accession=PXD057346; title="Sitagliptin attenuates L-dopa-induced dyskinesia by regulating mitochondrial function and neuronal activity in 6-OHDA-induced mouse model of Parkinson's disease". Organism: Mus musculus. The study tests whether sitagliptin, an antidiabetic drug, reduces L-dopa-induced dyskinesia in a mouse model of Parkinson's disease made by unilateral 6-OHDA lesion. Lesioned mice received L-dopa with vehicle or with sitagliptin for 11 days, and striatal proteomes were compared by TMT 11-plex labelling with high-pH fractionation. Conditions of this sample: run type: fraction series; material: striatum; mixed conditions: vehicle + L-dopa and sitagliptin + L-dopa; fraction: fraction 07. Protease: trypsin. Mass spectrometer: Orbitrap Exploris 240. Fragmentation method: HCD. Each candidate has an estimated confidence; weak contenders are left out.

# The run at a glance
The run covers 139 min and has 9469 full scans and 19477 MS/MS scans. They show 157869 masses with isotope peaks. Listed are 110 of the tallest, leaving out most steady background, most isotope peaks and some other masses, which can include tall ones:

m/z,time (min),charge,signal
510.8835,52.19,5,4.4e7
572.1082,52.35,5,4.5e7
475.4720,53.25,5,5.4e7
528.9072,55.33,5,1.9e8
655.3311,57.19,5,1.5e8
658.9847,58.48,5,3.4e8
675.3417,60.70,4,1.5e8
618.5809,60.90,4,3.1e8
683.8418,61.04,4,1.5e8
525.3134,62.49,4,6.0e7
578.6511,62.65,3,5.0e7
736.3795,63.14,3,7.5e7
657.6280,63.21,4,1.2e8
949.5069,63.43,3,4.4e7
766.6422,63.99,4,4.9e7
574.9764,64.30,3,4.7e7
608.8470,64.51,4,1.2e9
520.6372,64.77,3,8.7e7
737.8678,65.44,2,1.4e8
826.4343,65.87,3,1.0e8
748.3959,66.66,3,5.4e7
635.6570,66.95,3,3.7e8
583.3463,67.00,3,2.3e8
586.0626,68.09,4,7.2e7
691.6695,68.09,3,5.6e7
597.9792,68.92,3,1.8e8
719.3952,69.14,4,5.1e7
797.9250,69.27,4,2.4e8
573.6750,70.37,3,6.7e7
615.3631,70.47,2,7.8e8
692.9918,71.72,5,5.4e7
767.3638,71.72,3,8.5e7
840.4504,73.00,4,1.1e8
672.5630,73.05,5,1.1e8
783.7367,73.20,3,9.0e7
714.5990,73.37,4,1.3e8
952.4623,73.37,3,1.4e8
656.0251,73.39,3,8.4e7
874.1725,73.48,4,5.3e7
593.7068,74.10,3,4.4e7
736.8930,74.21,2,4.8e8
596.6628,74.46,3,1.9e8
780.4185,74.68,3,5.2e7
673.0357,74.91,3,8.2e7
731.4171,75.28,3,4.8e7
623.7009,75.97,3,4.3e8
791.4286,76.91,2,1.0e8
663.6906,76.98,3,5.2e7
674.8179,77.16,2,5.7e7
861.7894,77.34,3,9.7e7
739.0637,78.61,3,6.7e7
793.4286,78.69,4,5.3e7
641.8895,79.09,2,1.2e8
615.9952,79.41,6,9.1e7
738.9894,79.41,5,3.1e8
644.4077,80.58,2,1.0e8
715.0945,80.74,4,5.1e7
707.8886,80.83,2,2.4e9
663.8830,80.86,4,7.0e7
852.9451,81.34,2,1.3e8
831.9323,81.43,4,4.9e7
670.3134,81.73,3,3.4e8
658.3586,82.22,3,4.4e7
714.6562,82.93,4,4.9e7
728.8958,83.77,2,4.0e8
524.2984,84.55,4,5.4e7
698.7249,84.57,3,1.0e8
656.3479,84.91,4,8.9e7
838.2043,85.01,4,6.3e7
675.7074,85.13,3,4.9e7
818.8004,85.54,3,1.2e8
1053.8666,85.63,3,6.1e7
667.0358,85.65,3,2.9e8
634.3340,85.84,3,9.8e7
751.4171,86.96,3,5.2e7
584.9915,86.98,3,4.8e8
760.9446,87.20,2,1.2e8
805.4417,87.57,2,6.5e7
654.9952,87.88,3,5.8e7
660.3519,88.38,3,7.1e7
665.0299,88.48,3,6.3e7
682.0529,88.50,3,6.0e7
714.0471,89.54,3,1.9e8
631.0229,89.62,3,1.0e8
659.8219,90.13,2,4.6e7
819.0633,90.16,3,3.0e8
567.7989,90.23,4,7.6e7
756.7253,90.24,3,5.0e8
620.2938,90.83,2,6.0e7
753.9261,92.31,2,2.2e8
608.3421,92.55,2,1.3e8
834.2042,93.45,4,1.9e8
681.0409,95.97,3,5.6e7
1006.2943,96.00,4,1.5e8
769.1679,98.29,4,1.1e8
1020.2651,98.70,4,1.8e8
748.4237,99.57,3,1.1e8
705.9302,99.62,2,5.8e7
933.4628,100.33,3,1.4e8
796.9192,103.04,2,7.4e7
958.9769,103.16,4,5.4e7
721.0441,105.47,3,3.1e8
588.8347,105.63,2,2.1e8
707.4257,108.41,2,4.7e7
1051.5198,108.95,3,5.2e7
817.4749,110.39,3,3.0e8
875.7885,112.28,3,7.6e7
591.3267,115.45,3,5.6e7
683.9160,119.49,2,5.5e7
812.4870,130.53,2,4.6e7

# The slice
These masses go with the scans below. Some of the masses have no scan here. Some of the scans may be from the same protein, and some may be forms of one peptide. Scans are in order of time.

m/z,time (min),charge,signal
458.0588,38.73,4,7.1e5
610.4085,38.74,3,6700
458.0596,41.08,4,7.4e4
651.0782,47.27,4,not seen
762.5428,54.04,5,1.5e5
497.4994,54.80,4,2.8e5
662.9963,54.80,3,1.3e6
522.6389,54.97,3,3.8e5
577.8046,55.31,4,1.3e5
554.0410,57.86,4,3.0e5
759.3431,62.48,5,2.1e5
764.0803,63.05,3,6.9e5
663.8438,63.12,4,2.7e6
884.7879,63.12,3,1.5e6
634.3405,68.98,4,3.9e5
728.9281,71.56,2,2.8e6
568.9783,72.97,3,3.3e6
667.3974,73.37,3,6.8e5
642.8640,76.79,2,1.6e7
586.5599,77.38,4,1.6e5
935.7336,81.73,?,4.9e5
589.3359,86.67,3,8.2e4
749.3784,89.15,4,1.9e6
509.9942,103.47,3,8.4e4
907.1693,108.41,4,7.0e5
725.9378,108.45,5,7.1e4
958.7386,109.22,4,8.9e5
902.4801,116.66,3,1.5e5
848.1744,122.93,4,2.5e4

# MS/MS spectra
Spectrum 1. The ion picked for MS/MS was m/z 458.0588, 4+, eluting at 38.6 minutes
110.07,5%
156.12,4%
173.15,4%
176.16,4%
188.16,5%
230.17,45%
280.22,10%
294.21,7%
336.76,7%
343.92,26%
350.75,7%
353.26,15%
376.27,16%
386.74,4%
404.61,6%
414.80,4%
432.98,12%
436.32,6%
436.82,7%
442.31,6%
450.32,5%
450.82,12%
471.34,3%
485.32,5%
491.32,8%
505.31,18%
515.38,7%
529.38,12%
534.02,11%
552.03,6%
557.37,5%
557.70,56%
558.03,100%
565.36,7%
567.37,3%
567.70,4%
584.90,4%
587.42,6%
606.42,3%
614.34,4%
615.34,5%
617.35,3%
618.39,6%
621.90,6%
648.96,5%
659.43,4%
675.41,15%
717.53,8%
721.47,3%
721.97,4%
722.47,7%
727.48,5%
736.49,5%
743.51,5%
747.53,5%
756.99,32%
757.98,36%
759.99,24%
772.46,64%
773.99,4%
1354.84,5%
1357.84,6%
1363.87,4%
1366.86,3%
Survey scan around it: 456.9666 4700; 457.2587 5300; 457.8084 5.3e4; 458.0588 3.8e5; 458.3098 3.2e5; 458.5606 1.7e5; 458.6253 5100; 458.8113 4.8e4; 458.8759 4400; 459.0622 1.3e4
ID: (tmt)-K(tmt)LK(tmt)PGLEK(tmt) (secure)
Protein: 2',3'-cyclic-nucleotide 3'-phosphodiesterase (Cnp, P16330)
Marked peaks: {"376.27": "y1", "505.31": "y2", "618.39": "y3", "675.41": "y4", "772.46": "y5", "386.74": "y5²⁺", "565.36": "y6²⁺", "621.90": "y7²⁺", "587.42": "b1", "294.21": "b1²⁺", "350.75": "b2²⁺", "529.38": "b3²⁺", "353.26": "b3³⁺", "606.42": "b5²⁺", "404.61": "b5³⁺", "442.31": "b6³⁺", "727.48": "b7²⁺", "485.32": "b7³⁺", "230.17": "intact tag"}

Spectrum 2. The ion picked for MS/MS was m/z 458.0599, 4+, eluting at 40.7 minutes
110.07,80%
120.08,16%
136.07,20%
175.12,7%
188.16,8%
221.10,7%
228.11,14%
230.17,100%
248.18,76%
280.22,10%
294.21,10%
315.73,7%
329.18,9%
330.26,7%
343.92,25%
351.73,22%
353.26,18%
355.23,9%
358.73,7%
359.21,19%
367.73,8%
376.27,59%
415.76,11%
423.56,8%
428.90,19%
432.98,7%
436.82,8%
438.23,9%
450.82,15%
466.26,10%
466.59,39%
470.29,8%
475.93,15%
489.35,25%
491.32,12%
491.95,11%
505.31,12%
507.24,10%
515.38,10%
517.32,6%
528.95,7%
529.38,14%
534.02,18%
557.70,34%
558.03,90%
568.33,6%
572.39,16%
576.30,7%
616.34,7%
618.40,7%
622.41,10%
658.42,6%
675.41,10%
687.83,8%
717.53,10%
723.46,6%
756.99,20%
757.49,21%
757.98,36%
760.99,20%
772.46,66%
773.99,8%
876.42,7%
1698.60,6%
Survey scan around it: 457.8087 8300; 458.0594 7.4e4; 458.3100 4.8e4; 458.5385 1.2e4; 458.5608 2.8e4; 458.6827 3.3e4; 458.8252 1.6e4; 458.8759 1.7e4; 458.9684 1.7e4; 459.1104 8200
The same precursor as scan 1, but 2 min later. Recurring here: that scan's b1²⁺, b3²⁺, b3³⁺, y1, y2, y3, y4 and y5.
ID: (tmt)-K(tmt)LK(tmt)PGLEK(tmt) (secure)
Protein: 2',3'-cyclic-nucleotide 3'-phosphodiesterase (Cnp, P16330)
Marked peaks: {"376.27": "y1", "505.31": "y2", "618.40": "y3", "675.41": "y4", "772.46": "y5", "294.21": "b1²⁺", "529.38": "b3²⁺", "353.26": "b3³⁺", "230.17": "intact tag"}

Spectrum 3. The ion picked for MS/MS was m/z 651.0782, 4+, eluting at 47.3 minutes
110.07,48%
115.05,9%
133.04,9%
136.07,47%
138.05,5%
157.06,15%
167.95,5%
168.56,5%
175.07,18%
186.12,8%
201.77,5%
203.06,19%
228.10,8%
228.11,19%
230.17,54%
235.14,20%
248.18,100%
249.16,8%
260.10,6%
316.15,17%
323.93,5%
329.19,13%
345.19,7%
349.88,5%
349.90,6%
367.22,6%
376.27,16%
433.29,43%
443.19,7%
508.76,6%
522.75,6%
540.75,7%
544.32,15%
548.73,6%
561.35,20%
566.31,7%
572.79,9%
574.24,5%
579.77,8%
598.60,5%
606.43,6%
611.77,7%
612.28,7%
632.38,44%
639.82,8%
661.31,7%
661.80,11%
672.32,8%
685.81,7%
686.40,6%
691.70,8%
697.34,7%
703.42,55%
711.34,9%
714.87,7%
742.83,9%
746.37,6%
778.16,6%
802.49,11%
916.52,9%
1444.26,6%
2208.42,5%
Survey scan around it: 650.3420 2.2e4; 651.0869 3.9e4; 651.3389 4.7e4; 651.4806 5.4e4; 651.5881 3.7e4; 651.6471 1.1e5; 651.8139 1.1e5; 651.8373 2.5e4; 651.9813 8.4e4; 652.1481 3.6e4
ID: (tmt)-SDIYVC(cam)M(ox)ISYAHNVAAQGK(tmt) (probable)
Protein: Rab GDP dissociation inhibitor alpha (Gdi1, P50396)
Marked peaks: {"376.27": "y1", "433.29": "y2", "561.35": "y3", "632.38": "y4", "703.42": "y5", "802.49": "y6", "916.52": "y7", "544.32": "y3-NH3", "686.40": "y5-NH3", "110.07": "Imm-H", "133.04": "Imm-C(cam)", "136.07": "Imm-Y", "230.17": "intact tag"}

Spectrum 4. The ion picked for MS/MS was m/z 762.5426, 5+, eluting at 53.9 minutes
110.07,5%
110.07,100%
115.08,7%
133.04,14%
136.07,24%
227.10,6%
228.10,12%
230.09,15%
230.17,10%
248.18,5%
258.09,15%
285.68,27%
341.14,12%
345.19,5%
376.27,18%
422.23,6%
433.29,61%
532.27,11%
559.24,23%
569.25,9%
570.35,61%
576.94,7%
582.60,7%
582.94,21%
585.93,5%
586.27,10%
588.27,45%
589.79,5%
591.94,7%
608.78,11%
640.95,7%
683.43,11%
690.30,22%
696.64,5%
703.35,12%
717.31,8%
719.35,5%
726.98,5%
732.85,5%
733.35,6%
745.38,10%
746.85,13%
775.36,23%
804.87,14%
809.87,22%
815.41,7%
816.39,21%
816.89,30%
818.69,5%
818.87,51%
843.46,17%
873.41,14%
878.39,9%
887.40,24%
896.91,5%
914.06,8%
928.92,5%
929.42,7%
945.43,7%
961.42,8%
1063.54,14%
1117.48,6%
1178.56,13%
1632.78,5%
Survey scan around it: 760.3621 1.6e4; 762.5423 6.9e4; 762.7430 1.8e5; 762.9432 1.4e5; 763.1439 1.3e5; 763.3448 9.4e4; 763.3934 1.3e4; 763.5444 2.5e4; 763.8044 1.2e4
ID: (tmt)-DAGDEREDVYIGSHM(ox)PC(cam)PENLN(deam)GYC(cam)IHGK(tmt) (probable)
Protein: Tomoregulin-1 (Tmeff1, Q6PFE7)
Marked peaks: {"376.27": "y1", "433.29": "y2", "570.35": "y3", "285.68": "y3²⁺", "683.43": "y4", "843.46": "y5", "422.23": "y5²⁺", "1063.54": "y7", "532.27": "y7²⁺", "1178.56": "y8", "589.79": "y8²⁺", "703.35": "y10²⁺", "816.39": "y12²⁺", "345.19": "b1", "588.27": "b4", "717.31": "b5", "873.41": "b6", "1117.48": "b8", "559.24": "b8²⁺", "608.78": "b9²⁺", "690.30": "b10²⁺", "746.85": "b11²⁺", "775.36": "b12²⁺", "818.87": "b13²⁺", "887.40": "b14²⁺", "591.94": "b14³⁺", "640.95": "b15³⁺", "809.87": "b13-H2O²⁺", "878.39": "b14-H2O²⁺", "227.10": "PE internal", "230.09": "PC(cam)-CO internal", "258.09": "PC(cam) internal", "341.14": "PEN internal", "569.25": "PENLN(deam) internal", "110.07": "Imm-H", "133.04": "Imm-C(cam)", "136.07": "Imm-Y", "230.17": "intact tag", "816.89": "y12²⁺ iso1"}

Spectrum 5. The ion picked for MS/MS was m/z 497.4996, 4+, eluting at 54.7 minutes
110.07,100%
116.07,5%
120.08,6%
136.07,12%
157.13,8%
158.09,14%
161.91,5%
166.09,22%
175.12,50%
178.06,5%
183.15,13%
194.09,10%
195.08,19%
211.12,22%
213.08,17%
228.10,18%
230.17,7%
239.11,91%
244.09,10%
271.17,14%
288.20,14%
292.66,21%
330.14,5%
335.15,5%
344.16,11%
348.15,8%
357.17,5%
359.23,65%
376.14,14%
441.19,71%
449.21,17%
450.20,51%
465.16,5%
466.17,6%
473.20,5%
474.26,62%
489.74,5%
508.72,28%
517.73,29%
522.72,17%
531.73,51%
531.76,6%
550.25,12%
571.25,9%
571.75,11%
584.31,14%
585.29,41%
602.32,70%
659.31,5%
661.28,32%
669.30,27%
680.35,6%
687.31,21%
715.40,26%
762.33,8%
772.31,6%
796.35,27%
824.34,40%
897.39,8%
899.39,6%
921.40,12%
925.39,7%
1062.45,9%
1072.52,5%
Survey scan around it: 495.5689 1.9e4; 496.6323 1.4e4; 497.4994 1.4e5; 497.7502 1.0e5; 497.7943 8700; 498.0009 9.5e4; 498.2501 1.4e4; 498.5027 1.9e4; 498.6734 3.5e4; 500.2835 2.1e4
ID: HTPVDHPDYPLLQDALR (secure)
Protein: Active breakpoint cluster region-related protein (Abr, Q5SSL4)
Marked peaks: {"175.12": "y1", "288.20": "y2", "359.23": "y3", "474.26": "y4", "602.32": "y5", "715.40": "y6", "239.11": "b2", "550.25": "b5", "687.31": "b6", "344.16": "b6²⁺", "899.39": "b8", "450.20": "b8²⁺", "1062.45": "b9", "531.73": "b9²⁺", "158.09": "y1-NH3", "271.17": "y2-NH3", "584.31": "y5-H2O", "585.29": "y5-NH3", "292.66": "y5-H2O²⁺", "669.30": "b6-H2O", "335.15": "b6-H2O²⁺", "441.19": "b8-H2O²⁺", "522.72": "b9-H2O²⁺", "571.25": "b10-H2O²⁺", "211.12": "a2", "659.31": "a6", "213.08": "PD internal", "244.09": "QD internal", "357.17": "LQD internal", "376.14": "PDY internal", "449.21": "PVDH internal", "465.16": "DHPD internal", "473.20": "PDYP internal", "661.28": "PVDHPD internal", "110.07": "Imm-H", "136.07": "Imm-Y", "571.75": "b10-H2O²⁺ iso1"}

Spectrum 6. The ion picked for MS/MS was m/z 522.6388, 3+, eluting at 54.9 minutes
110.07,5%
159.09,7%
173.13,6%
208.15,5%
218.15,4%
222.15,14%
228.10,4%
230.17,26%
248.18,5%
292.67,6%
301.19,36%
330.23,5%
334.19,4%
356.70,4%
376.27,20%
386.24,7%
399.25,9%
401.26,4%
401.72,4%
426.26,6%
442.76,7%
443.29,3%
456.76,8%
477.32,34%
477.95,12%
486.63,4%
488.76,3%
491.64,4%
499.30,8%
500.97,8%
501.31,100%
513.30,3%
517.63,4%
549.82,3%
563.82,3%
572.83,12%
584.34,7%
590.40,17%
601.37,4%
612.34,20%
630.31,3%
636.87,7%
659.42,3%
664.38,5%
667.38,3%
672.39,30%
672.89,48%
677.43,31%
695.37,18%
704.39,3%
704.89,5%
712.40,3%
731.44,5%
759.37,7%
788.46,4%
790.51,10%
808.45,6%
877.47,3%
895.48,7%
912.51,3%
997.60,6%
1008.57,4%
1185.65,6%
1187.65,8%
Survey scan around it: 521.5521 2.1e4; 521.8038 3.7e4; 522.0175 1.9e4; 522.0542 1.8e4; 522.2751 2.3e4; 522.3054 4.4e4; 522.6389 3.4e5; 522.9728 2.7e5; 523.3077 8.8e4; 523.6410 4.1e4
ID: (tmt)-GRWM(ox)LSLTK(tmt) (secure)
Protein: 2',3'-cyclic-nucleotide 3'-phosphodiesterase (Cnp, P16330)
Marked peaks: {"376.27": "y1", "477.32": "y2", "590.40": "y3", "677.43": "y4", "790.51": "y5", "443.29": "b2", "222.15": "b2²⁺", "488.76": "b6²⁺", "659.42": "y4-H2O", "426.26": "b2-NH3", "612.34": "b3-NH3", "712.40": "b4-CH4SO", "759.37": "b4-NH3", "912.51": "b6-CH4SO", "601.37": "a3", "501.31": "parent-CH4SO³⁺", "159.09": "Imm-W", "230.17": "intact tag"}

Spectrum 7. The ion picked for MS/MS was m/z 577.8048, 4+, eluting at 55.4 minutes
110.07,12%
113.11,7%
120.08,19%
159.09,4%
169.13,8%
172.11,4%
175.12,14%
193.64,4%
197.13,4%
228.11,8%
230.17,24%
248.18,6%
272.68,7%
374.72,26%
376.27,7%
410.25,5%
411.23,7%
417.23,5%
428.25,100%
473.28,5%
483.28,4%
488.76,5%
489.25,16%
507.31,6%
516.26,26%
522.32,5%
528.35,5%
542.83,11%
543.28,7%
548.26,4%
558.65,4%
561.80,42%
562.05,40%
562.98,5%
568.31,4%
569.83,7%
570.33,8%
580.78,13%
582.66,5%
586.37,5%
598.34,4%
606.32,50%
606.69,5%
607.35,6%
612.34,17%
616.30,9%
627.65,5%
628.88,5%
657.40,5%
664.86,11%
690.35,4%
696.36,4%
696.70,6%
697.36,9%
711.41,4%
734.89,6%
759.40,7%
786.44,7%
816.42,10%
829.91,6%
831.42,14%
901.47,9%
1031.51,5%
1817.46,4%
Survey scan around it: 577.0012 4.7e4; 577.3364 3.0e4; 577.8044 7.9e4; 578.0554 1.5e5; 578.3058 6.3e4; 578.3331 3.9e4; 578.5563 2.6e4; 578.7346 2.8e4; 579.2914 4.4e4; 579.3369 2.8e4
ID: (tmt)-RWGFGM(ox)DEALK(tmt)DPVGR (secure)
Protein: Regulator of G-protein signaling 7 (Rgs7, O54829)
Marked peaks: {"175.12": "y1", "428.25": "y4", "543.28": "y5", "507.31": "y7²⁺", "542.83": "y8²⁺", "607.35": "y9²⁺", "664.86": "y10²⁺", "193.64": "b1²⁺", "417.23": "b5²⁺", "548.26": "b7²⁺", "627.65": "b12³⁺", "410.25": "y4-H2O", "411.23": "y4-NH3", "598.34": "y9-H2O²⁺", "831.42": "y13-H2O²⁺", "612.34": "b3-NH3", "759.40": "b4-NH3", "816.42": "b5-NH3", "1031.51": "b7-CH4SO", "561.80": "parent-CH4SO⁴⁺", "570.33": "K(tmt)DP internal", "586.37": "LK(tmt)D internal", "657.40": "ALK(tmt)D internal", "120.08": "Imm-F", "159.09": "Imm-W", "230.17": "intact tag", "562.05": "parent-CH4SO⁴⁺ iso1"}

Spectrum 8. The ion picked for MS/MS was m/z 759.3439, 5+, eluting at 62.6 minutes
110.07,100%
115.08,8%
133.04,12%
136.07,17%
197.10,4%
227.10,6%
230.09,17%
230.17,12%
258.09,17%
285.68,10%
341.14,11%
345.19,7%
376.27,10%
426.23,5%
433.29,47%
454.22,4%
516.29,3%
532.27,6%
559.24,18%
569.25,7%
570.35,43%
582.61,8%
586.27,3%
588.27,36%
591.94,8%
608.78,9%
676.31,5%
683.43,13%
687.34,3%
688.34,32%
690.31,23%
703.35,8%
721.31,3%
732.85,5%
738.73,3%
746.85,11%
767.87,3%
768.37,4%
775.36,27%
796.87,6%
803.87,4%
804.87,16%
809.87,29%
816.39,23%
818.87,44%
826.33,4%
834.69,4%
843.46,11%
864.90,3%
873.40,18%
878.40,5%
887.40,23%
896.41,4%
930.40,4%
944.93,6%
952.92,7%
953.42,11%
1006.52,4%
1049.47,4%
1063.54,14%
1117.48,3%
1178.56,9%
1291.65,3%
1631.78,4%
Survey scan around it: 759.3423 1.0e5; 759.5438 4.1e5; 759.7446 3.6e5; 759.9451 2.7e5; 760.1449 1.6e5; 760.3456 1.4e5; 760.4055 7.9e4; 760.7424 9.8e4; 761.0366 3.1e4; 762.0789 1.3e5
Compared with scan 4, this peptide measures about 15.99 Da lighter. The peaks in common include scan 4's y3²⁺, y4, y5, y7, y7²⁺, y8, y10²⁺ and y12²⁺.
ID: (tmt)-DAGDEREDVYIGSHMPC(cam)PENLN(deam)GYC(cam)IHGK(tmt) (secure)
Protein: Tomoregulin-1 (Tmeff1, Q6PFE7)
Marked peaks: {"376.27": "y1", "433.29": "y2", "570.35": "y3", "285.68": "y3²⁺", "683.43": "y4", "843.46": "y5", "1006.52": "y6", "1063.54": "y7", "532.27": "y7²⁺", "1178.56": "y8", "1291.65": "y9", "703.35": "y10²⁺", "767.87": "y11²⁺", "1631.78": "y12", "816.39": "y12²⁺", "896.41": "y13²⁺", "944.93": "y14²⁺", "345.19": "b1", "588.27": "b4", "1117.48": "b8", "559.24": "b8²⁺", "608.78": "b9²⁺", "690.31": "b10²⁺", "746.85": "b11²⁺", "775.36": "b12²⁺", "818.87": "b13²⁺", "887.40": "b14²⁺", "591.94": "b14³⁺", "952.92": "b15²⁺", "721.31": "b17³⁺", "834.69": "b20³⁺", "809.87": "b13-H2O²⁺", "878.40": "b14-H2O²⁺", "227.10": "PE internal", "230.09": "PC(cam)-CO internal", "258.09": "PC(cam) internal", "341.14": "PEN internal", "454.22": "PENL internal", "569.25": "PENLN(deam) internal", "110.07": "Imm-H", "133.04": "Imm-C(cam)", "136.07": "Imm-Y", "230.17": "intact tag", "768.37": "y11²⁺ iso1", "953.42": "b15²⁺ iso1"}

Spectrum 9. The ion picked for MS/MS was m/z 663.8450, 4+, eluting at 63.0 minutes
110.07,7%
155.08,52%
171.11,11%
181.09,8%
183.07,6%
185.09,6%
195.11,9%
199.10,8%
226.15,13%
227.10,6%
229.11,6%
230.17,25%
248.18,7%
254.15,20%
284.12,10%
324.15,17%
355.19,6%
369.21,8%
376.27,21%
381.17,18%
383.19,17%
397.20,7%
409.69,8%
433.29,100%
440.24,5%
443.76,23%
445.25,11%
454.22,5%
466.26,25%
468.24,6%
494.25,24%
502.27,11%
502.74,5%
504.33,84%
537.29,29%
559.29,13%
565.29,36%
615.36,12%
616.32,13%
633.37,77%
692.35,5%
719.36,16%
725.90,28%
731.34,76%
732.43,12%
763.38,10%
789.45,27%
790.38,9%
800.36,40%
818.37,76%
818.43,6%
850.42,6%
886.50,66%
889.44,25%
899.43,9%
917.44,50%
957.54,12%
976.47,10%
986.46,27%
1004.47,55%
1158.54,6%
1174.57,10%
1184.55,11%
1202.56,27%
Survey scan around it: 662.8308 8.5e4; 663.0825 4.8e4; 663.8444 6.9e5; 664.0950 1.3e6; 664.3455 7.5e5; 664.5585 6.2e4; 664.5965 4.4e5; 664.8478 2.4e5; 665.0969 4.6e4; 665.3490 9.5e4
ID: (tmt)-SQGGGDSVSPTPPEGLAPGVEAGK(tmt) (secure)
Protein: Active breakpoint cluster region-related protein (Abr, Q5SSL4)
Marked peaks: {"376.27": "y1", "433.29": "y2", "504.33": "y3", "633.37": "y4", "732.43": "y5", "789.45": "y6", "886.50": "y7", "443.76": "y7²⁺", "957.54": "y8", "725.90": "y13²⁺", "445.25": "b2", "502.27": "b3", "559.29": "b4", "616.32": "b5", "731.34": "b6", "818.37": "b7", "917.44": "b8", "1004.47": "b9", "1202.56": "b11", "615.36": "y4-H2O", "800.36": "b7-H2O", "899.43": "b8-H2O", "986.46": "b9-H2O", "1184.55": "b11-H2O", "790.38": "a7", "889.44": "a8", "976.47": "a9", "1174.57": "a11", "155.08": "PG internal", "171.11": "GL internal", "181.09": "PT-H2O internal", "185.09": "SP internal", "195.11": "PP internal", "199.10": "PT internal", "227.10": "PE internal", "229.11": "VE internal", "254.15": "PGV internal", "284.12": "PEG internal", "324.15": "PPE internal", "381.17": "PPEG internal", "383.19": "SPTP internal", "397.20": "PEGL internal", "454.22": "PGVEA internal", "468.24": "PEGLA internal", "494.25": "PPEGL internal", "565.29": "PPEGLA internal", "230.17": "intact tag"}

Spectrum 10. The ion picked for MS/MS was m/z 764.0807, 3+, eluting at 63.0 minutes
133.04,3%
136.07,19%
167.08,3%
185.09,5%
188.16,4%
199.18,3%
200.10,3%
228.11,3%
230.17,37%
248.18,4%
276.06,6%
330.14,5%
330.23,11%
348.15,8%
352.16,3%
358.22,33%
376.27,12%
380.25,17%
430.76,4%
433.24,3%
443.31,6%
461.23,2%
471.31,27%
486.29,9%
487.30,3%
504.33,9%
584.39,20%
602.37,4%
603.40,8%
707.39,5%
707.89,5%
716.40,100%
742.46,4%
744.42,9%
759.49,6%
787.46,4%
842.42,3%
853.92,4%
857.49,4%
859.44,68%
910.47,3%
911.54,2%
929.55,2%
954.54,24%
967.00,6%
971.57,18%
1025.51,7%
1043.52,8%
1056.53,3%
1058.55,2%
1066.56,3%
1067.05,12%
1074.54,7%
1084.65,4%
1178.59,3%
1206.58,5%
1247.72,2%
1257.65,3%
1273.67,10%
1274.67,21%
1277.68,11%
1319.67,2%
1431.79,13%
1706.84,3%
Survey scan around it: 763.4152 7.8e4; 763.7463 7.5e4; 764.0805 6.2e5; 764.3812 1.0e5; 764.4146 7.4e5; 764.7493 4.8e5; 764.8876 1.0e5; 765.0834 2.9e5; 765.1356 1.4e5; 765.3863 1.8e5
ID: (tmt)-QLIC(cam)DPSYIPDRVQK(tmt) (secure)
Protein: Rab GDP dissociation inhibitor alpha (Gdi1, P50396)
Marked peaks: {"376.27": "y1", "504.33": "y2", "603.40": "y3", "759.49": "y4", "380.25": "y4²⁺", "971.57": "y6", "486.29": "y6²⁺", "1084.65": "y7", "1247.72": "y8", "1431.79": "y10", "716.40": "y10²⁺", "1706.84": "y12", "853.92": "y12²⁺", "910.47": "y13²⁺", "967.00": "y14²⁺", "358.22": "b1", "471.31": "b2", "584.39": "b3", "744.42": "b4", "859.44": "b5", "1043.52": "b7", "1206.58": "b8", "1319.67": "b9", "487.30": "y2-NH3", "742.46": "y4-NH3", "857.49": "y5-NH3", "954.54": "y6-NH3", "707.39": "y10-H2O²⁺", "707.89": "y10-NH3²⁺", "842.42": "b5-NH3", "1025.51": "b7-H2O", "330.23": "a1", "443.31": "a2", "1178.59": "a8", "167.08": "PS-H2O internal", "185.09": "PS internal", "276.06": "C(cam)D internal", "330.14": "PSY-H2O internal", "348.15": "PSY internal", "461.23": "PSYI internal", "133.04": "Imm-C(cam)", "136.07": "Imm-Y", "230.17": "intact tag"}

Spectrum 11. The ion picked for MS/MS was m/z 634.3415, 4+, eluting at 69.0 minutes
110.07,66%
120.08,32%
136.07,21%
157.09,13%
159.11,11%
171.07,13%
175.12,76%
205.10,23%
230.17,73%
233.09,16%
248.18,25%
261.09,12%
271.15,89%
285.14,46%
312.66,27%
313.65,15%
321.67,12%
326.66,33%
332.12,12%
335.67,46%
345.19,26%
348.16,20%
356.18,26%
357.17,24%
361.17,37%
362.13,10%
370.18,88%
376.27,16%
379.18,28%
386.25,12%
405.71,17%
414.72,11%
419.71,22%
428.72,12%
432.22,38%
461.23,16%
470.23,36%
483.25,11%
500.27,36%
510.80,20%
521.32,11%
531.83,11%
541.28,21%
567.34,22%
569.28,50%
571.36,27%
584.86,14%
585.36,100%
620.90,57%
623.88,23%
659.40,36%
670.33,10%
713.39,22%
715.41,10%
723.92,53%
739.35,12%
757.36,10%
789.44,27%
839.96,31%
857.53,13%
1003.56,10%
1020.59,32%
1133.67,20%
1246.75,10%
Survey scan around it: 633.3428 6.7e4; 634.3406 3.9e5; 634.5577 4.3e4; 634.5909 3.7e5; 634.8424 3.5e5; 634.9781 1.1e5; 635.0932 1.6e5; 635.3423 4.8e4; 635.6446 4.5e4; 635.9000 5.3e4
ID: (tmt)-DSHTSVTMEALLYK(tmt)PIDR (secure)
Protein: Active breakpoint cluster region-related protein (Abr, Q5SSL4)
Marked peaks: {"175.12": "y1", "500.27": "y4", "857.53": "y5", "1020.59": "y6", "510.80": "y6²⁺", "1133.67": "y7", "567.34": "y7²⁺", "1246.75": "y8", "623.88": "y8²⁺", "659.40": "y9²⁺", "723.92": "y10²⁺", "789.44": "y11²⁺", "839.96": "y12²⁺", "345.19": "b1", "432.22": "b2", "569.28": "b3", "285.14": "b3²⁺", "670.33": "b4", "335.67": "b4²⁺", "757.36": "b5", "379.18": "b5²⁺", "428.72": "b6²⁺", "483.25": "y4-NH3", "1003.56": "y6-NH3", "326.66": "b4-H2O²⁺", "739.35": "b5-H2O", "370.18": "b5-H2O²⁺", "419.71": "b6-H2O²⁺", "470.23": "b7-H2O²⁺", "541.28": "a3", "205.10": "TM-CO internal", "233.09": "TM internal", "261.09": "ME internal", "332.12": "MEA internal", "362.13": "TME internal", "521.32": "YK(tmt) internal", "110.07": "Imm-H", "136.07": "Imm-Y", "230.17": "intact tag"}

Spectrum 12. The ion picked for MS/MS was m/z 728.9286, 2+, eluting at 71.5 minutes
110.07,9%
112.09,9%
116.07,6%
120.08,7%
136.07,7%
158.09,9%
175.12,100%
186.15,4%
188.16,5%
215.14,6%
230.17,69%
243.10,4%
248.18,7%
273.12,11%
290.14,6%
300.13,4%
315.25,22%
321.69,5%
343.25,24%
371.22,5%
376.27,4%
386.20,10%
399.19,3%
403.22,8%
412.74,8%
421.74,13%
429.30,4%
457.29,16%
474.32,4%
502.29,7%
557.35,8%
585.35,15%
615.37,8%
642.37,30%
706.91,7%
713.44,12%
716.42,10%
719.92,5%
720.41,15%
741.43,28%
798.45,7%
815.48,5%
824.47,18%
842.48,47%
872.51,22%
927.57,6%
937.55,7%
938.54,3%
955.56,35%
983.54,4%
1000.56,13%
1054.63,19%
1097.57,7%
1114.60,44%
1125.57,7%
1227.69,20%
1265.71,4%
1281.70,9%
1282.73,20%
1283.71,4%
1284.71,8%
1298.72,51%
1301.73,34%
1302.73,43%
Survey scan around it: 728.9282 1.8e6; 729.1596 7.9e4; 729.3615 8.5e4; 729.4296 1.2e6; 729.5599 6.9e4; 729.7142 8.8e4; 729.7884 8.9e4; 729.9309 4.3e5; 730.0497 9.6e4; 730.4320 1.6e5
ID: (tmt)-LNQGVTLVLDR (secure)
Protein: Thymidylate kinase (Dtymk, P97930)
Marked peaks: {"175.12": "y1", "290.14": "y2", "403.22": "y3", "502.29": "y4", "615.37": "y5", "716.42": "y6", "815.48": "y7", "872.51": "y8", "1000.56": "y9", "1114.60": "y10", "343.25": "b1", "457.29": "b2", "585.35": "b3", "642.37": "b4", "741.43": "b5", "842.48": "b6", "955.56": "b7", "1054.63": "b8", "1282.73": "b10", "158.09": "y1-NH3", "273.12": "y2-NH3", "386.20": "y3-NH3", "983.54": "y9-NH3", "1097.57": "y10-NH3", "824.47": "b6-H2O", "937.55": "b7-H2O", "938.54": "b7-NH3", "1265.71": "b10-NH3", "315.25": "a1", "429.30": "a2", "557.35": "a3", "713.44": "a5", "927.57": "a7", "719.92": "parent-H2O²⁺", "720.41": "parent-NH3²⁺", "215.14": "TL internal", "243.10": "NQ internal", "300.13": "NQG internal", "371.22": "GVTL internal", "399.19": "NQGV internal", "112.09": "Imm-R-NH3", "230.17": "intact tag"}

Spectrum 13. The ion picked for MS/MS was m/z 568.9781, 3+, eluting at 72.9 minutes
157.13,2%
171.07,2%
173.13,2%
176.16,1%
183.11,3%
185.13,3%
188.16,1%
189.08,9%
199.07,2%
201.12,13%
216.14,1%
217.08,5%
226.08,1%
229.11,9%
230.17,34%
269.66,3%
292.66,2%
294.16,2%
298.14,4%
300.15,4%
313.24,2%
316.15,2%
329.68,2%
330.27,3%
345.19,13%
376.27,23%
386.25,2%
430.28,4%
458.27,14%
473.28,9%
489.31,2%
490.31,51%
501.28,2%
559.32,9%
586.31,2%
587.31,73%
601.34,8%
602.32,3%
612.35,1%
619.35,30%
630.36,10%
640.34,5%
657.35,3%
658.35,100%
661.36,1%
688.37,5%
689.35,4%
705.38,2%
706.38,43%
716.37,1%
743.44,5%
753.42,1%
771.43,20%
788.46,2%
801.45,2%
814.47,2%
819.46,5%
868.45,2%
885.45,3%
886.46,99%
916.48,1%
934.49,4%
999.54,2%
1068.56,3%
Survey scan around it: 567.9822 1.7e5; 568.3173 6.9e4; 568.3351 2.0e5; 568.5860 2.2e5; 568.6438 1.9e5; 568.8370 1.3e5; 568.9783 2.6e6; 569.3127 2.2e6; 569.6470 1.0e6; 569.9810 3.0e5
ID: (tmt)-DLEALDLSENK(tmt) (secure)
Protein: Tubulin-specific chaperone E (Tbce, Q8CIV8)
Marked peaks: {"376.27": "y1", "490.31": "y2", "619.35": "y3", "706.38": "y4", "819.46": "y5", "934.49": "y6", "345.19": "b1", "458.27": "b2", "587.31": "b3", "658.35": "b4", "771.43": "b5", "886.46": "b6", "999.54": "b7", "473.28": "y2-NH3", "601.34": "y3-H2O", "602.32": "y3-NH3", "688.37": "y4-H2O", "689.35": "y4-NH3", "801.45": "y5-H2O", "916.48": "y6-H2O", "640.34": "b4-H2O", "753.42": "b5-H2O", "868.45": "b6-H2O", "1068.56": "b8-H2O", "430.28": "a2", "559.32": "a3", "630.36": "a4", "743.44": "a5", "157.13": "AL-CO internal", "173.13": "LS-CO internal", "183.11": "LS-H2O internal", "185.13": "AL internal", "189.08": "SE-CO internal", "199.07": "SE-H2O internal", "201.12": "LS internal", "217.08": "SE internal", "229.11": "LD internal", "298.14": "DLS-H2O internal", "300.15": "ALD internal", "316.15": "DLS internal", "230.17": "intact tag"}

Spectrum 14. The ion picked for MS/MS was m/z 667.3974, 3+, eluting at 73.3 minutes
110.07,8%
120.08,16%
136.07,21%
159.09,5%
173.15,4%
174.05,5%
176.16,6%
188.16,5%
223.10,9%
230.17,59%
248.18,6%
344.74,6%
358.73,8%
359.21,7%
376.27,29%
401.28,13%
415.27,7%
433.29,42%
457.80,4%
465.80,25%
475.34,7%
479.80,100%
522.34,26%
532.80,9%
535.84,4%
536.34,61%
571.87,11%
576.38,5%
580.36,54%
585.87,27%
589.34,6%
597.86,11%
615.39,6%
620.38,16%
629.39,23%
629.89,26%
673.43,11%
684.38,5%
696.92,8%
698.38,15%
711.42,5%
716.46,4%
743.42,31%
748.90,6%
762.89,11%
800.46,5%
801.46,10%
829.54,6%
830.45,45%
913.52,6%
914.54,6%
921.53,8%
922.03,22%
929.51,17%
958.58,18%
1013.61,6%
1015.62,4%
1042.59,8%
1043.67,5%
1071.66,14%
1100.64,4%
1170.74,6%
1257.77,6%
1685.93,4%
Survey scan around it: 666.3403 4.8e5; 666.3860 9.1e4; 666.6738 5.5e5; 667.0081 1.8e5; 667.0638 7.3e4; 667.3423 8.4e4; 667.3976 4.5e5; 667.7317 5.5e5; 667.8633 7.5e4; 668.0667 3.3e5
ID: (tmt)-EK(tmt)LELVSYFGK(tmt) (secure)
Protein: 2',3'-cyclic-nucleotide 3'-phosphodiesterase (Cnp, P16330)
Marked peaks: {"376.27": "y1", "433.29": "y2", "580.36": "y3", "743.42": "y4", "830.45": "y5", "929.51": "y6", "1042.59": "y7", "359.21": "b1", "716.46": "b2", "358.73": "b2²⁺", "829.54": "b3", "415.27": "b3²⁺", "958.58": "b4", "479.80": "b4²⁺", "1071.66": "b5", "536.34": "b5²⁺", "1170.74": "b6", "585.87": "b6²⁺", "1257.77": "b7", "629.39": "b7²⁺", "620.38": "b7-H2O²⁺", "1043.67": "a5", "120.08": "Imm-F", "136.07": "Imm-Y", "230.17": "intact tag", "629.89": "b7²⁺ iso1"}

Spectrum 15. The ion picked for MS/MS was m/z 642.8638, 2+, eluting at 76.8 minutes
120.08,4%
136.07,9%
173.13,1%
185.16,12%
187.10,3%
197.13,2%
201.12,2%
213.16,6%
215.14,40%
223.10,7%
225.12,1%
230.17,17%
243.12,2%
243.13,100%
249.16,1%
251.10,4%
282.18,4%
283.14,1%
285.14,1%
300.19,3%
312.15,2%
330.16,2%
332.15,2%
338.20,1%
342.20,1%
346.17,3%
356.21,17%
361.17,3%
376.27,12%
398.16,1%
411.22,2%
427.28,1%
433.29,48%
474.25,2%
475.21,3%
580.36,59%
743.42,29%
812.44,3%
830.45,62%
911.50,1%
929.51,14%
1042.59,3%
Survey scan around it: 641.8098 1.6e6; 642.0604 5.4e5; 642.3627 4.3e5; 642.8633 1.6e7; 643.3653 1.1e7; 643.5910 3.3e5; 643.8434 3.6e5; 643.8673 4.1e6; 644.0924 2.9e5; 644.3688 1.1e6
Against scan 14, this peptide measures about 715.46 Da lighter. Recurring here: scan 14's y1, y2, y3, y4, y5, y6 and y7. Moved by the same mass: scan 14's b4 to 243.13 (b2 here), b5 to 356.21 (b3 here).
ID: LELVSYFGK(tmt) (secure)
Protein: 2',3'-cyclic-nucleotide 3'-phosphodiesterase (Cnp, P16330)
Marked peaks: {"376.27": "y1", "433.29": "y2", "580.36": "y3", "743.42": "y4", "830.45": "y5", "929.51": "y6", "1042.59": "y7", "243.13": "b2", "356.21": "b3", "812.44": "y5-H2O", "911.50": "y6-H2O", "225.12": "b2-H2O", "338.20": "b3-H2O", "215.14": "a2", "185.16": "LV-CO internal", "187.10": "VS internal", "213.16": "LV internal", "223.10": "SY-CO internal", "251.10": "SY internal", "282.18": "LVS-H2O internal", "300.19": "LVS internal", "342.20": "ELV internal", "398.16": "SYF internal", "120.08": "Imm-F", "136.07": "Imm-Y", "230.17": "intact tag"}

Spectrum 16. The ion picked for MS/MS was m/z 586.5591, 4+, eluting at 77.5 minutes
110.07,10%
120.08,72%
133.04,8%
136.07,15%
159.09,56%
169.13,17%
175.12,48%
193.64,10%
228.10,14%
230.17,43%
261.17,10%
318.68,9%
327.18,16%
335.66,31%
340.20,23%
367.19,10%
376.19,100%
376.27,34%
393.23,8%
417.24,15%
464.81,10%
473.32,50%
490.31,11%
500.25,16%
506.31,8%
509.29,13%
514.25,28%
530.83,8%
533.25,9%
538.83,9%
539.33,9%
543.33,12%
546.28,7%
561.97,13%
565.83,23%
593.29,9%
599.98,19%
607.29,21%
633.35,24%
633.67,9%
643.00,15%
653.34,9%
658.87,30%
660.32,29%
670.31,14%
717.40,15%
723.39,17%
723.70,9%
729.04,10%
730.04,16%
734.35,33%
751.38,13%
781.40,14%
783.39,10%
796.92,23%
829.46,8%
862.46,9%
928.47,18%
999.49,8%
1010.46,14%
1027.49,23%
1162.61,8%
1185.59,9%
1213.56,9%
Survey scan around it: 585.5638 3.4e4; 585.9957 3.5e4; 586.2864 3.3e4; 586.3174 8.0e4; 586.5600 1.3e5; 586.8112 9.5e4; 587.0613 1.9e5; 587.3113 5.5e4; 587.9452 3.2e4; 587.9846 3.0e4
ID: (tmt)-RYSDFEWLK(tmt)NELER (secure)
Protein: Sorting nexin-12 (Snx12, O70493)
Marked peaks: {"175.12": "y1", "417.24": "y3", "546.28": "y4", "660.32": "y5", "509.29": "y6²⁺", "565.83": "y7²⁺", "658.87": "y8²⁺", "723.39": "y9²⁺", "796.92": "y10²⁺", "193.64": "b1²⁺", "318.68": "b3²⁺", "751.38": "b4", "376.19": "b4²⁺", "1027.49": "b6", "514.25": "b6²⁺", "1213.56": "b7", "607.29": "b7²⁺", "561.97": "b9³⁺", "599.98": "b10³⁺", "643.00": "b11³⁺", "734.35": "b4-NH3", "367.19": "b4-H2O²⁺", "1010.46": "b6-NH3", "999.49": "a6", "120.08": "Imm-F", "136.07": "Imm-Y", "159.09": "Imm-W", "230.17": "intact tag"}

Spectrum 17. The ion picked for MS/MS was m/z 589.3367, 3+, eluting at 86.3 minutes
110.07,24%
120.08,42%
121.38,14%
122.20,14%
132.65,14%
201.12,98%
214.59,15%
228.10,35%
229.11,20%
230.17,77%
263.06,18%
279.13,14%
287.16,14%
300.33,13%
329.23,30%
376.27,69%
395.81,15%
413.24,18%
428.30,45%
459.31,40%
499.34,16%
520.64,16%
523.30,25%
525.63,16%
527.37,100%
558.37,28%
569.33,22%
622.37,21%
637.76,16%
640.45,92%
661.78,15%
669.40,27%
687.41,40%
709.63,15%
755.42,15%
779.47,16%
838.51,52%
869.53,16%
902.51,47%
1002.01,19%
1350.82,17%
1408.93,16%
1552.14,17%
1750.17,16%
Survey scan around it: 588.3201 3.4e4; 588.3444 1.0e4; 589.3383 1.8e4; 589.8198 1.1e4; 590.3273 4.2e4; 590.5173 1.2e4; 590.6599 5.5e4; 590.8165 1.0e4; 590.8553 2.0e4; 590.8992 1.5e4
ID: (tmt)-VVVLM(ox)DLEVM(ox)K(tmt) (secure)
Protein: Replication protein A 70 kDa DNA-binding subunit (Rpa1, Q8VEE4)
Marked peaks: {"376.27": "y1", "523.30": "y2", "622.37": "y3", "329.23": "b1", "428.30": "b2", "527.37": "b3", "640.45": "b4", "902.51": "b6", "459.31": "y2-CH4SO", "558.37": "y3-CH4SO", "687.41": "y4-CH4SO", "838.51": "b6-CH4SO", "230.17": "intact tag"}

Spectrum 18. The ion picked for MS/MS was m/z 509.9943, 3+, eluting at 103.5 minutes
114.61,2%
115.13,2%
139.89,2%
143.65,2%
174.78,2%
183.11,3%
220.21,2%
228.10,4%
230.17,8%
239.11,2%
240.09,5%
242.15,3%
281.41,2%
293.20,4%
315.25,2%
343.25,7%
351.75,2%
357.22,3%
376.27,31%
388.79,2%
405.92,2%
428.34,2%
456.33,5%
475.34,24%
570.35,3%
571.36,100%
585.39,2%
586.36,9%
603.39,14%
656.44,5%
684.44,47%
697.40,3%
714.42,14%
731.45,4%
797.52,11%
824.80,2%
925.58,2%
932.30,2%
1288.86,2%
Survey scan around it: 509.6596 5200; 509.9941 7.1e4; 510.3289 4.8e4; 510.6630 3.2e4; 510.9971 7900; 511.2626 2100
ID: (tmt)-LLDILQQVK(tmt) (secure)
Protein: 2',3'-cyclic-nucleotide 3'-phosphodiesterase (Cnp, P16330)
Marked peaks: {"376.27": "y1", "475.34": "y2", "603.39": "y3", "731.45": "y4", "343.25": "b1", "456.33": "b2", "571.36": "b3", "684.44": "b4", "797.52": "b5", "925.58": "b6", "585.39": "y3-H2O", "586.36": "y3-NH3", "714.42": "y4-NH3", "315.25": "a1", "428.34": "a2", "656.44": "a4", "242.15": "LQ internal", "230.17": "intact tag"}

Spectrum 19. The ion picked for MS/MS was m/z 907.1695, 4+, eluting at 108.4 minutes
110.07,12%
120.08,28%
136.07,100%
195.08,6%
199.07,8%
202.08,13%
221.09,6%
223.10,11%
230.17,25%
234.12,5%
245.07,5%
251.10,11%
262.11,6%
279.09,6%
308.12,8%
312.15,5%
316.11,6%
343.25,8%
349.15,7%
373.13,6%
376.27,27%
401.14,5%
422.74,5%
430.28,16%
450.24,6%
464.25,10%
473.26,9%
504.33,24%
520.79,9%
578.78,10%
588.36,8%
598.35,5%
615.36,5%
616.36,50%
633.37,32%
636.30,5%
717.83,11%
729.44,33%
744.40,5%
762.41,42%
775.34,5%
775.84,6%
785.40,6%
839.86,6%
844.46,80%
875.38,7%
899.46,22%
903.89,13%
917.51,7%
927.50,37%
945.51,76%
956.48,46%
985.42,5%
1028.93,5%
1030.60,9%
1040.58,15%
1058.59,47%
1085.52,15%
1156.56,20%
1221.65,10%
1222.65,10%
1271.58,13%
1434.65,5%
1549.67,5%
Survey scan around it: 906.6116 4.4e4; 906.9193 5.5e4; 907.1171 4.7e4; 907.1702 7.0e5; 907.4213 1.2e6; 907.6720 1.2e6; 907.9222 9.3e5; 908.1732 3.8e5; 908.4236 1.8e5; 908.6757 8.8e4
ID: (tmt)-LSWIDTLYSNFSYGAEDYDAEGHEEQK(tmt) (secure)
Protein: Active breakpoint cluster region-related protein (Abr, Q5SSL4)
Marked peaks: {"376.27": "y1", "504.33": "y2", "633.37": "y3", "762.41": "y4", "899.46": "y5", "450.24": "y5²⁺", "956.48": "y6", "1085.52": "y7", "1156.56": "y8", "578.78": "y8²⁺", "1271.58": "y9", "636.30": "y9²⁺", "1434.65": "y10", "717.83": "y10²⁺", "1549.67": "y11", "775.34": "y11²⁺", "839.86": "y12²⁺", "875.38": "y13²⁺", "903.89": "y14²⁺", "985.42": "y15²⁺", "1028.93": "y16²⁺", "343.25": "b1", "430.28": "b2", "616.36": "b3", "729.44": "b4", "844.46": "b5", "945.51": "b6", "1058.59": "b7", "1221.65": "b8", "615.36": "y3-H2O", "744.40": "y4-H2O", "598.35": "b3-H2O", "927.50": "b6-H2O", "1040.58": "b7-H2O", "588.36": "a3", "917.51": "a6", "1030.60": "a7", "195.08": "GH internal", "202.08": "SN internal", "221.09": "YG internal", "223.10": "YS-CO internal", "234.12": "NF-CO internal", "245.07": "ED internal", "251.10": "YS internal", "262.11": "NF internal", "279.09": "DY internal", "308.12": "SYG internal", "316.11": "AED internal", "349.15": "SNF internal", "373.13": "GAED internal", "110.07": "Imm-H", "120.08": "Imm-F", "136.07": "Imm-Y", "230.17": "intact tag", "775.84": "y11²⁺ iso1", "1222.65": "b8 iso1"}

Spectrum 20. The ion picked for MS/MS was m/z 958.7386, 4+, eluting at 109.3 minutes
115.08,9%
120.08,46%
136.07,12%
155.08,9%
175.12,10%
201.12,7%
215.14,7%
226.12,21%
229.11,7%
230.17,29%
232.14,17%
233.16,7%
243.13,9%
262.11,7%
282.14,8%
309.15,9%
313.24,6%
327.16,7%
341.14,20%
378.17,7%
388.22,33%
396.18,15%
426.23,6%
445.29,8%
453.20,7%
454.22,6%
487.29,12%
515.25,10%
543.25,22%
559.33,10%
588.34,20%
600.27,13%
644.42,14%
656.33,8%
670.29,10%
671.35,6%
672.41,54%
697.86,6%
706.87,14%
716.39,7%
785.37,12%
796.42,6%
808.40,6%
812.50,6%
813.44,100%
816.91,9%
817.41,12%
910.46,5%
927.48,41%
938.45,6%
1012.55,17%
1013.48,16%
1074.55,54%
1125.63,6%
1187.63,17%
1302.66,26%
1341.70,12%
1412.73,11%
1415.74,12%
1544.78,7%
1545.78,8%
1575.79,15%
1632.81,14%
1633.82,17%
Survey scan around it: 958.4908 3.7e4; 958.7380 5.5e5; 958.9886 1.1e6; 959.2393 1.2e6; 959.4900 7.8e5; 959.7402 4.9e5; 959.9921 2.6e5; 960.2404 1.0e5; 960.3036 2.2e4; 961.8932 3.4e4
ID: LNSK(tmt)PQDLTDAYGPPSNFLEIDIFNPQTVGVGR (secure)
Protein: Sorting nexin-12 (Snx12, O70493)
Marked peaks: {"175.12": "y1", "232.14": "y2", "388.22": "y4", "487.29": "y5", "588.34": "y6", "716.39": "y7", "813.44": "y8", "927.48": "y9", "1074.55": "y10", "1187.63": "y11", "1302.66": "y12", "1415.74": "y13", "1544.78": "y14", "672.41": "b4", "1012.55": "b7", "1125.63": "b8", "1341.70": "b10", "671.35": "b10²⁺", "1412.73": "b11", "706.87": "b11²⁺", "1575.79": "b12", "1632.81": "b13", "816.91": "b13²⁺", "796.42": "y8-NH3", "910.46": "y9-NH3", "697.86": "b11-H2O²⁺", "808.40": "b13-NH3²⁺", "644.42": "a4", "155.08": "GP internal", "201.12": "TV internal", "215.14": "LT internal", "226.12": "PQ internal", "229.11": "DL internal", "243.13": "LE internal", "262.11": "NF internal", "282.14": "PPS internal", "309.15": "PQT-H2O internal", "327.16": "PQT internal", "341.14": "PQD internal", "396.18": "PPSN internal", "426.23": "PQTV internal", "445.29": "SK(tmt) internal", "454.22": "PQDL internal", "543.25": "PPSNF internal", "559.33": "NSK(tmt) internal", "656.33": "PPSNFL internal", "670.29": "PQDLTD internal", "120.08": "Imm-F", "136.07": "Imm-Y", "230.17": "intact tag", "817.41": "b13²⁺ iso1", "1545.78": "y14 iso1", "1633.82": "b13 iso1"}

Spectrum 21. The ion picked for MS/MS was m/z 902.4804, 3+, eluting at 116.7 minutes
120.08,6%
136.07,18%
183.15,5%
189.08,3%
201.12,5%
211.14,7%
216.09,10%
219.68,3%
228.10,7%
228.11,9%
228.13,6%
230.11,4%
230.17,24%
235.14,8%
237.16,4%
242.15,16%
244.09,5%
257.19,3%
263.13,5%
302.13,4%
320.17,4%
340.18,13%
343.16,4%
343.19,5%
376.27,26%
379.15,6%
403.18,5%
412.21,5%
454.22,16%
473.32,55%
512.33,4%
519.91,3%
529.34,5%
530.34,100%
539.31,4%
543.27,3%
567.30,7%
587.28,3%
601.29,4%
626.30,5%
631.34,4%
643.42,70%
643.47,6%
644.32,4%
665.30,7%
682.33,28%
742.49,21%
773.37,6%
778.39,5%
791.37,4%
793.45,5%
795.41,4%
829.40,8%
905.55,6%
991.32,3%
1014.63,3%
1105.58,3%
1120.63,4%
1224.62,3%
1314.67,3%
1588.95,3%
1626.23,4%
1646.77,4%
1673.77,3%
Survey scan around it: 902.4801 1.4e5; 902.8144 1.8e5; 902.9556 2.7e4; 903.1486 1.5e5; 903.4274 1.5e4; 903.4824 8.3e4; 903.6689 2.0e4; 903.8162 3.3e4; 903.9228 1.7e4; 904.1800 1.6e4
ID: LQTSVDFPLENLDLSQYVIGPK(tmt) (probable)
Protein: Ubiquitin carboxyl-terminal hydrolase 8 (Usp8, Q80U87)
Marked peaks: {"376.27": "y1", "473.32": "y2", "237.16": "y2²⁺", "530.34": "y3", "643.42": "y4", "742.49": "y5", "905.55": "y6", "1120.63": "y8", "242.15": "b2", "343.19": "b3", "644.32": "b6", "791.37": "b7", "512.33": "y3-H2O", "412.21": "b4-H2O", "626.30": "b6-H2O", "773.37": "b7-H2O", "183.15": "PL-CO internal", "189.08": "TS internal", "201.12": "LS internal", "211.14": "PL internal", "216.09": "SQ internal", "228.13": "NL internal", "230.11": "QT internal", "235.14": "YV-CO internal", "244.09": "EN internal", "263.13": "YV internal", "302.13": "SVD internal", "340.18": "PLE internal", "343.16": "NLD internal", "379.15": "SQY internal", "403.18": "TSVD internal", "454.22": "PLEN internal", "567.30": "PLENL internal", "682.33": "PLENLD internal", "120.08": "Imm-F", "136.07": "Imm-Y", "230.17": "intact tag"}

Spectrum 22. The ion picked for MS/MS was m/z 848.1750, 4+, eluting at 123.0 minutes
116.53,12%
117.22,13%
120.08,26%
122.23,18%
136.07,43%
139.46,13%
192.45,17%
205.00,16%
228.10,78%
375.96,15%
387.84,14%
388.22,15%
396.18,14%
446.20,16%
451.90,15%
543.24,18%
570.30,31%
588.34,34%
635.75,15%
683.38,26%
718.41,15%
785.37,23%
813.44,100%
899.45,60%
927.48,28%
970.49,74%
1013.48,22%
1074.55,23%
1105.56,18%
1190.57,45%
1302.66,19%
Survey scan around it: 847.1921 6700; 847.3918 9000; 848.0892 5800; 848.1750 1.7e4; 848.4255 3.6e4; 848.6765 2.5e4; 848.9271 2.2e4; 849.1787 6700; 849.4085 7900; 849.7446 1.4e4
Relative to scan 20, this peptide measures about 442.25 Da lighter. Shared peaks include scan 20's y4, y6, y8, y9, y10 and y12. Moved by the same mass: scan 20's b7 to 570.30 (b3 here), b8 to 683.38 (b4 here), b10 to 899.45 (b6 here), b11 to 970.49 (b7 here), b13 to 1190.57 (b9 here).
ID: (tmt)-PQDLTDAYGPPSNFLEIDIFNPQTVGVGR (probable)
Protein: Sorting nexin-12 (Snx12, O70493)
Marked peaks: {"388.22": "y4", "588.34": "y6", "813.44": "y8", "927.48": "y9", "1074.55": "y10", "1302.66": "y12", "570.30": "b3", "683.38": "b4", "899.45": "b6", "970.49": "b7", "1190.57": "b9", "396.18": "PPSN internal", "446.20": "PSNF internal", "543.24": "PPSNF internal", "120.08": "Imm-F", "136.07": "Imm-Y"}

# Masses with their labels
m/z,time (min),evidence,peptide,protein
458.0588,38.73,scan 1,(tmt)-K(tmt)LK(tmt)PGLEK(tmt),Cnp
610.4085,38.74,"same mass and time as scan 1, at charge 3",(tmt)-K(tmt)LK(tmt)PGLEK(tmt),Cnp
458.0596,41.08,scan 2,(tmt)-K(tmt)LK(tmt)PGLEK(tmt),Cnp
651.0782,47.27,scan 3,(tmt)-SDIYVC(cam)M(ox)ISYAHNVAAQGK(tmt),Gdi1
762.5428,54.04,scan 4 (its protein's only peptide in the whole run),(tmt)-DAGDEREDVYIGSHM(ox)PC(cam)PENLN(deam)GYC(cam)IHGK(tmt),Tmeff1 (rests on one peptide)
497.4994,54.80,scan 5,HTPVDHPDYPLLQDALR,Abr
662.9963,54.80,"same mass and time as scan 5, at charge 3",HTPVDHPDYPLLQDALR,Abr
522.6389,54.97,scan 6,(tmt)-GRWM(ox)LSLTK(tmt),Cnp
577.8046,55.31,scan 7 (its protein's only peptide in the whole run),(tmt)-RWGFGM(ox)DEALK(tmt)DPVGR,Rgs7 (rests on one peptide)
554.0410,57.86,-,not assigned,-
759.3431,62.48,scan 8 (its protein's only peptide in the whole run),(tmt)-DAGDEREDVYIGSHMPC(cam)PENLN(deam)GYC(cam)IHGK(tmt),Tmeff1 (rests on one peptide)
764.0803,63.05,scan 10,(tmt)-QLIC(cam)DPSYIPDRVQK(tmt),Gdi1
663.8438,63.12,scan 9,(tmt)-SQGGGDSVSPTPPEGLAPGVEAGK(tmt),Abr
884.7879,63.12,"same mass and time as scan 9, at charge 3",(tmt)-SQGGGDSVSPTPPEGLAPGVEAGK(tmt),Abr
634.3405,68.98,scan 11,(tmt)-DSHTSVTMEALLYK(tmt)PIDR,Abr
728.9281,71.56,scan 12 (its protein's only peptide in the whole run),(tmt)-LNQGVTLVLDR,Dtymk (rests on one peptide)
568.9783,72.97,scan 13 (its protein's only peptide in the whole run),(tmt)-DLEALDLSENK(tmt),Tbce (rests on one peptide)
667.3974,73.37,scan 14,(tmt)-EK(tmt)LELVSYFGK(tmt),Cnp
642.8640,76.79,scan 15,LELVSYFGK(tmt),Cnp
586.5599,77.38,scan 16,(tmt)-RYSDFEWLK(tmt)NELER,Snx12
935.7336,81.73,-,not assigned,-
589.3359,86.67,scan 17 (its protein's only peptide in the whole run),(tmt)-VVVLM(ox)DLEVM(ox)K(tmt),Rpa1 (rests on one peptide)
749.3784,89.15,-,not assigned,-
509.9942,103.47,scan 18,(tmt)-LLDILQQVK(tmt),Cnp
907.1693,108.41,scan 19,(tmt)-LSWIDTLYSNFSYGAEDYDAEGHEEQK(tmt),Abr
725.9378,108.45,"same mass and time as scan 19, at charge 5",(tmt)-LSWIDTLYSNFSYGAEDYDAEGHEEQK(tmt),Abr
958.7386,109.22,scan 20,LNSK(tmt)PQDLTDAYGPPSNFLEIDIFNPQTVGVGR,Snx12
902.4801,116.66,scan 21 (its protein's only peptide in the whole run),LQTSVDFPLENLDLSQYVIGPK(tmt),Usp8 (rests on one peptide)
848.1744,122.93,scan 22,(tmt)-PQDLTDAYGPPSNFLEIDIFNPQTVGVGR,Snx12

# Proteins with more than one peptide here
- Scans 1, 2, 6, 14, 15 and 18: 5 peptides of 2',3'-cyclic-nucleotide 3'-phosphodiesterase (Cnp, P16330). These scans cover residues 175-182, 233-243, 347-355 and 377-385 of its 420 residues.
- Scans 3 and 10: 2 peptides of Rab GDP dissociation inhibitor alpha (Gdi1, P50396). These scans cover residues 279-293 and 330-348 of its 447 residues.
- Scans 5, 9, 11 and 19: 4 peptides of Active breakpoint cluster region-related protein (Abr, Q5SSL4). These scans cover residues 12-38, 64-87, 225-242 and 256-272 of its 859 residues.
- Scans 16, 20 and 22: 3 peptides of Sorting nexin-12 (Snx12, O70493). These scans cover residues 12-44 and 71-84 of its 165 residues.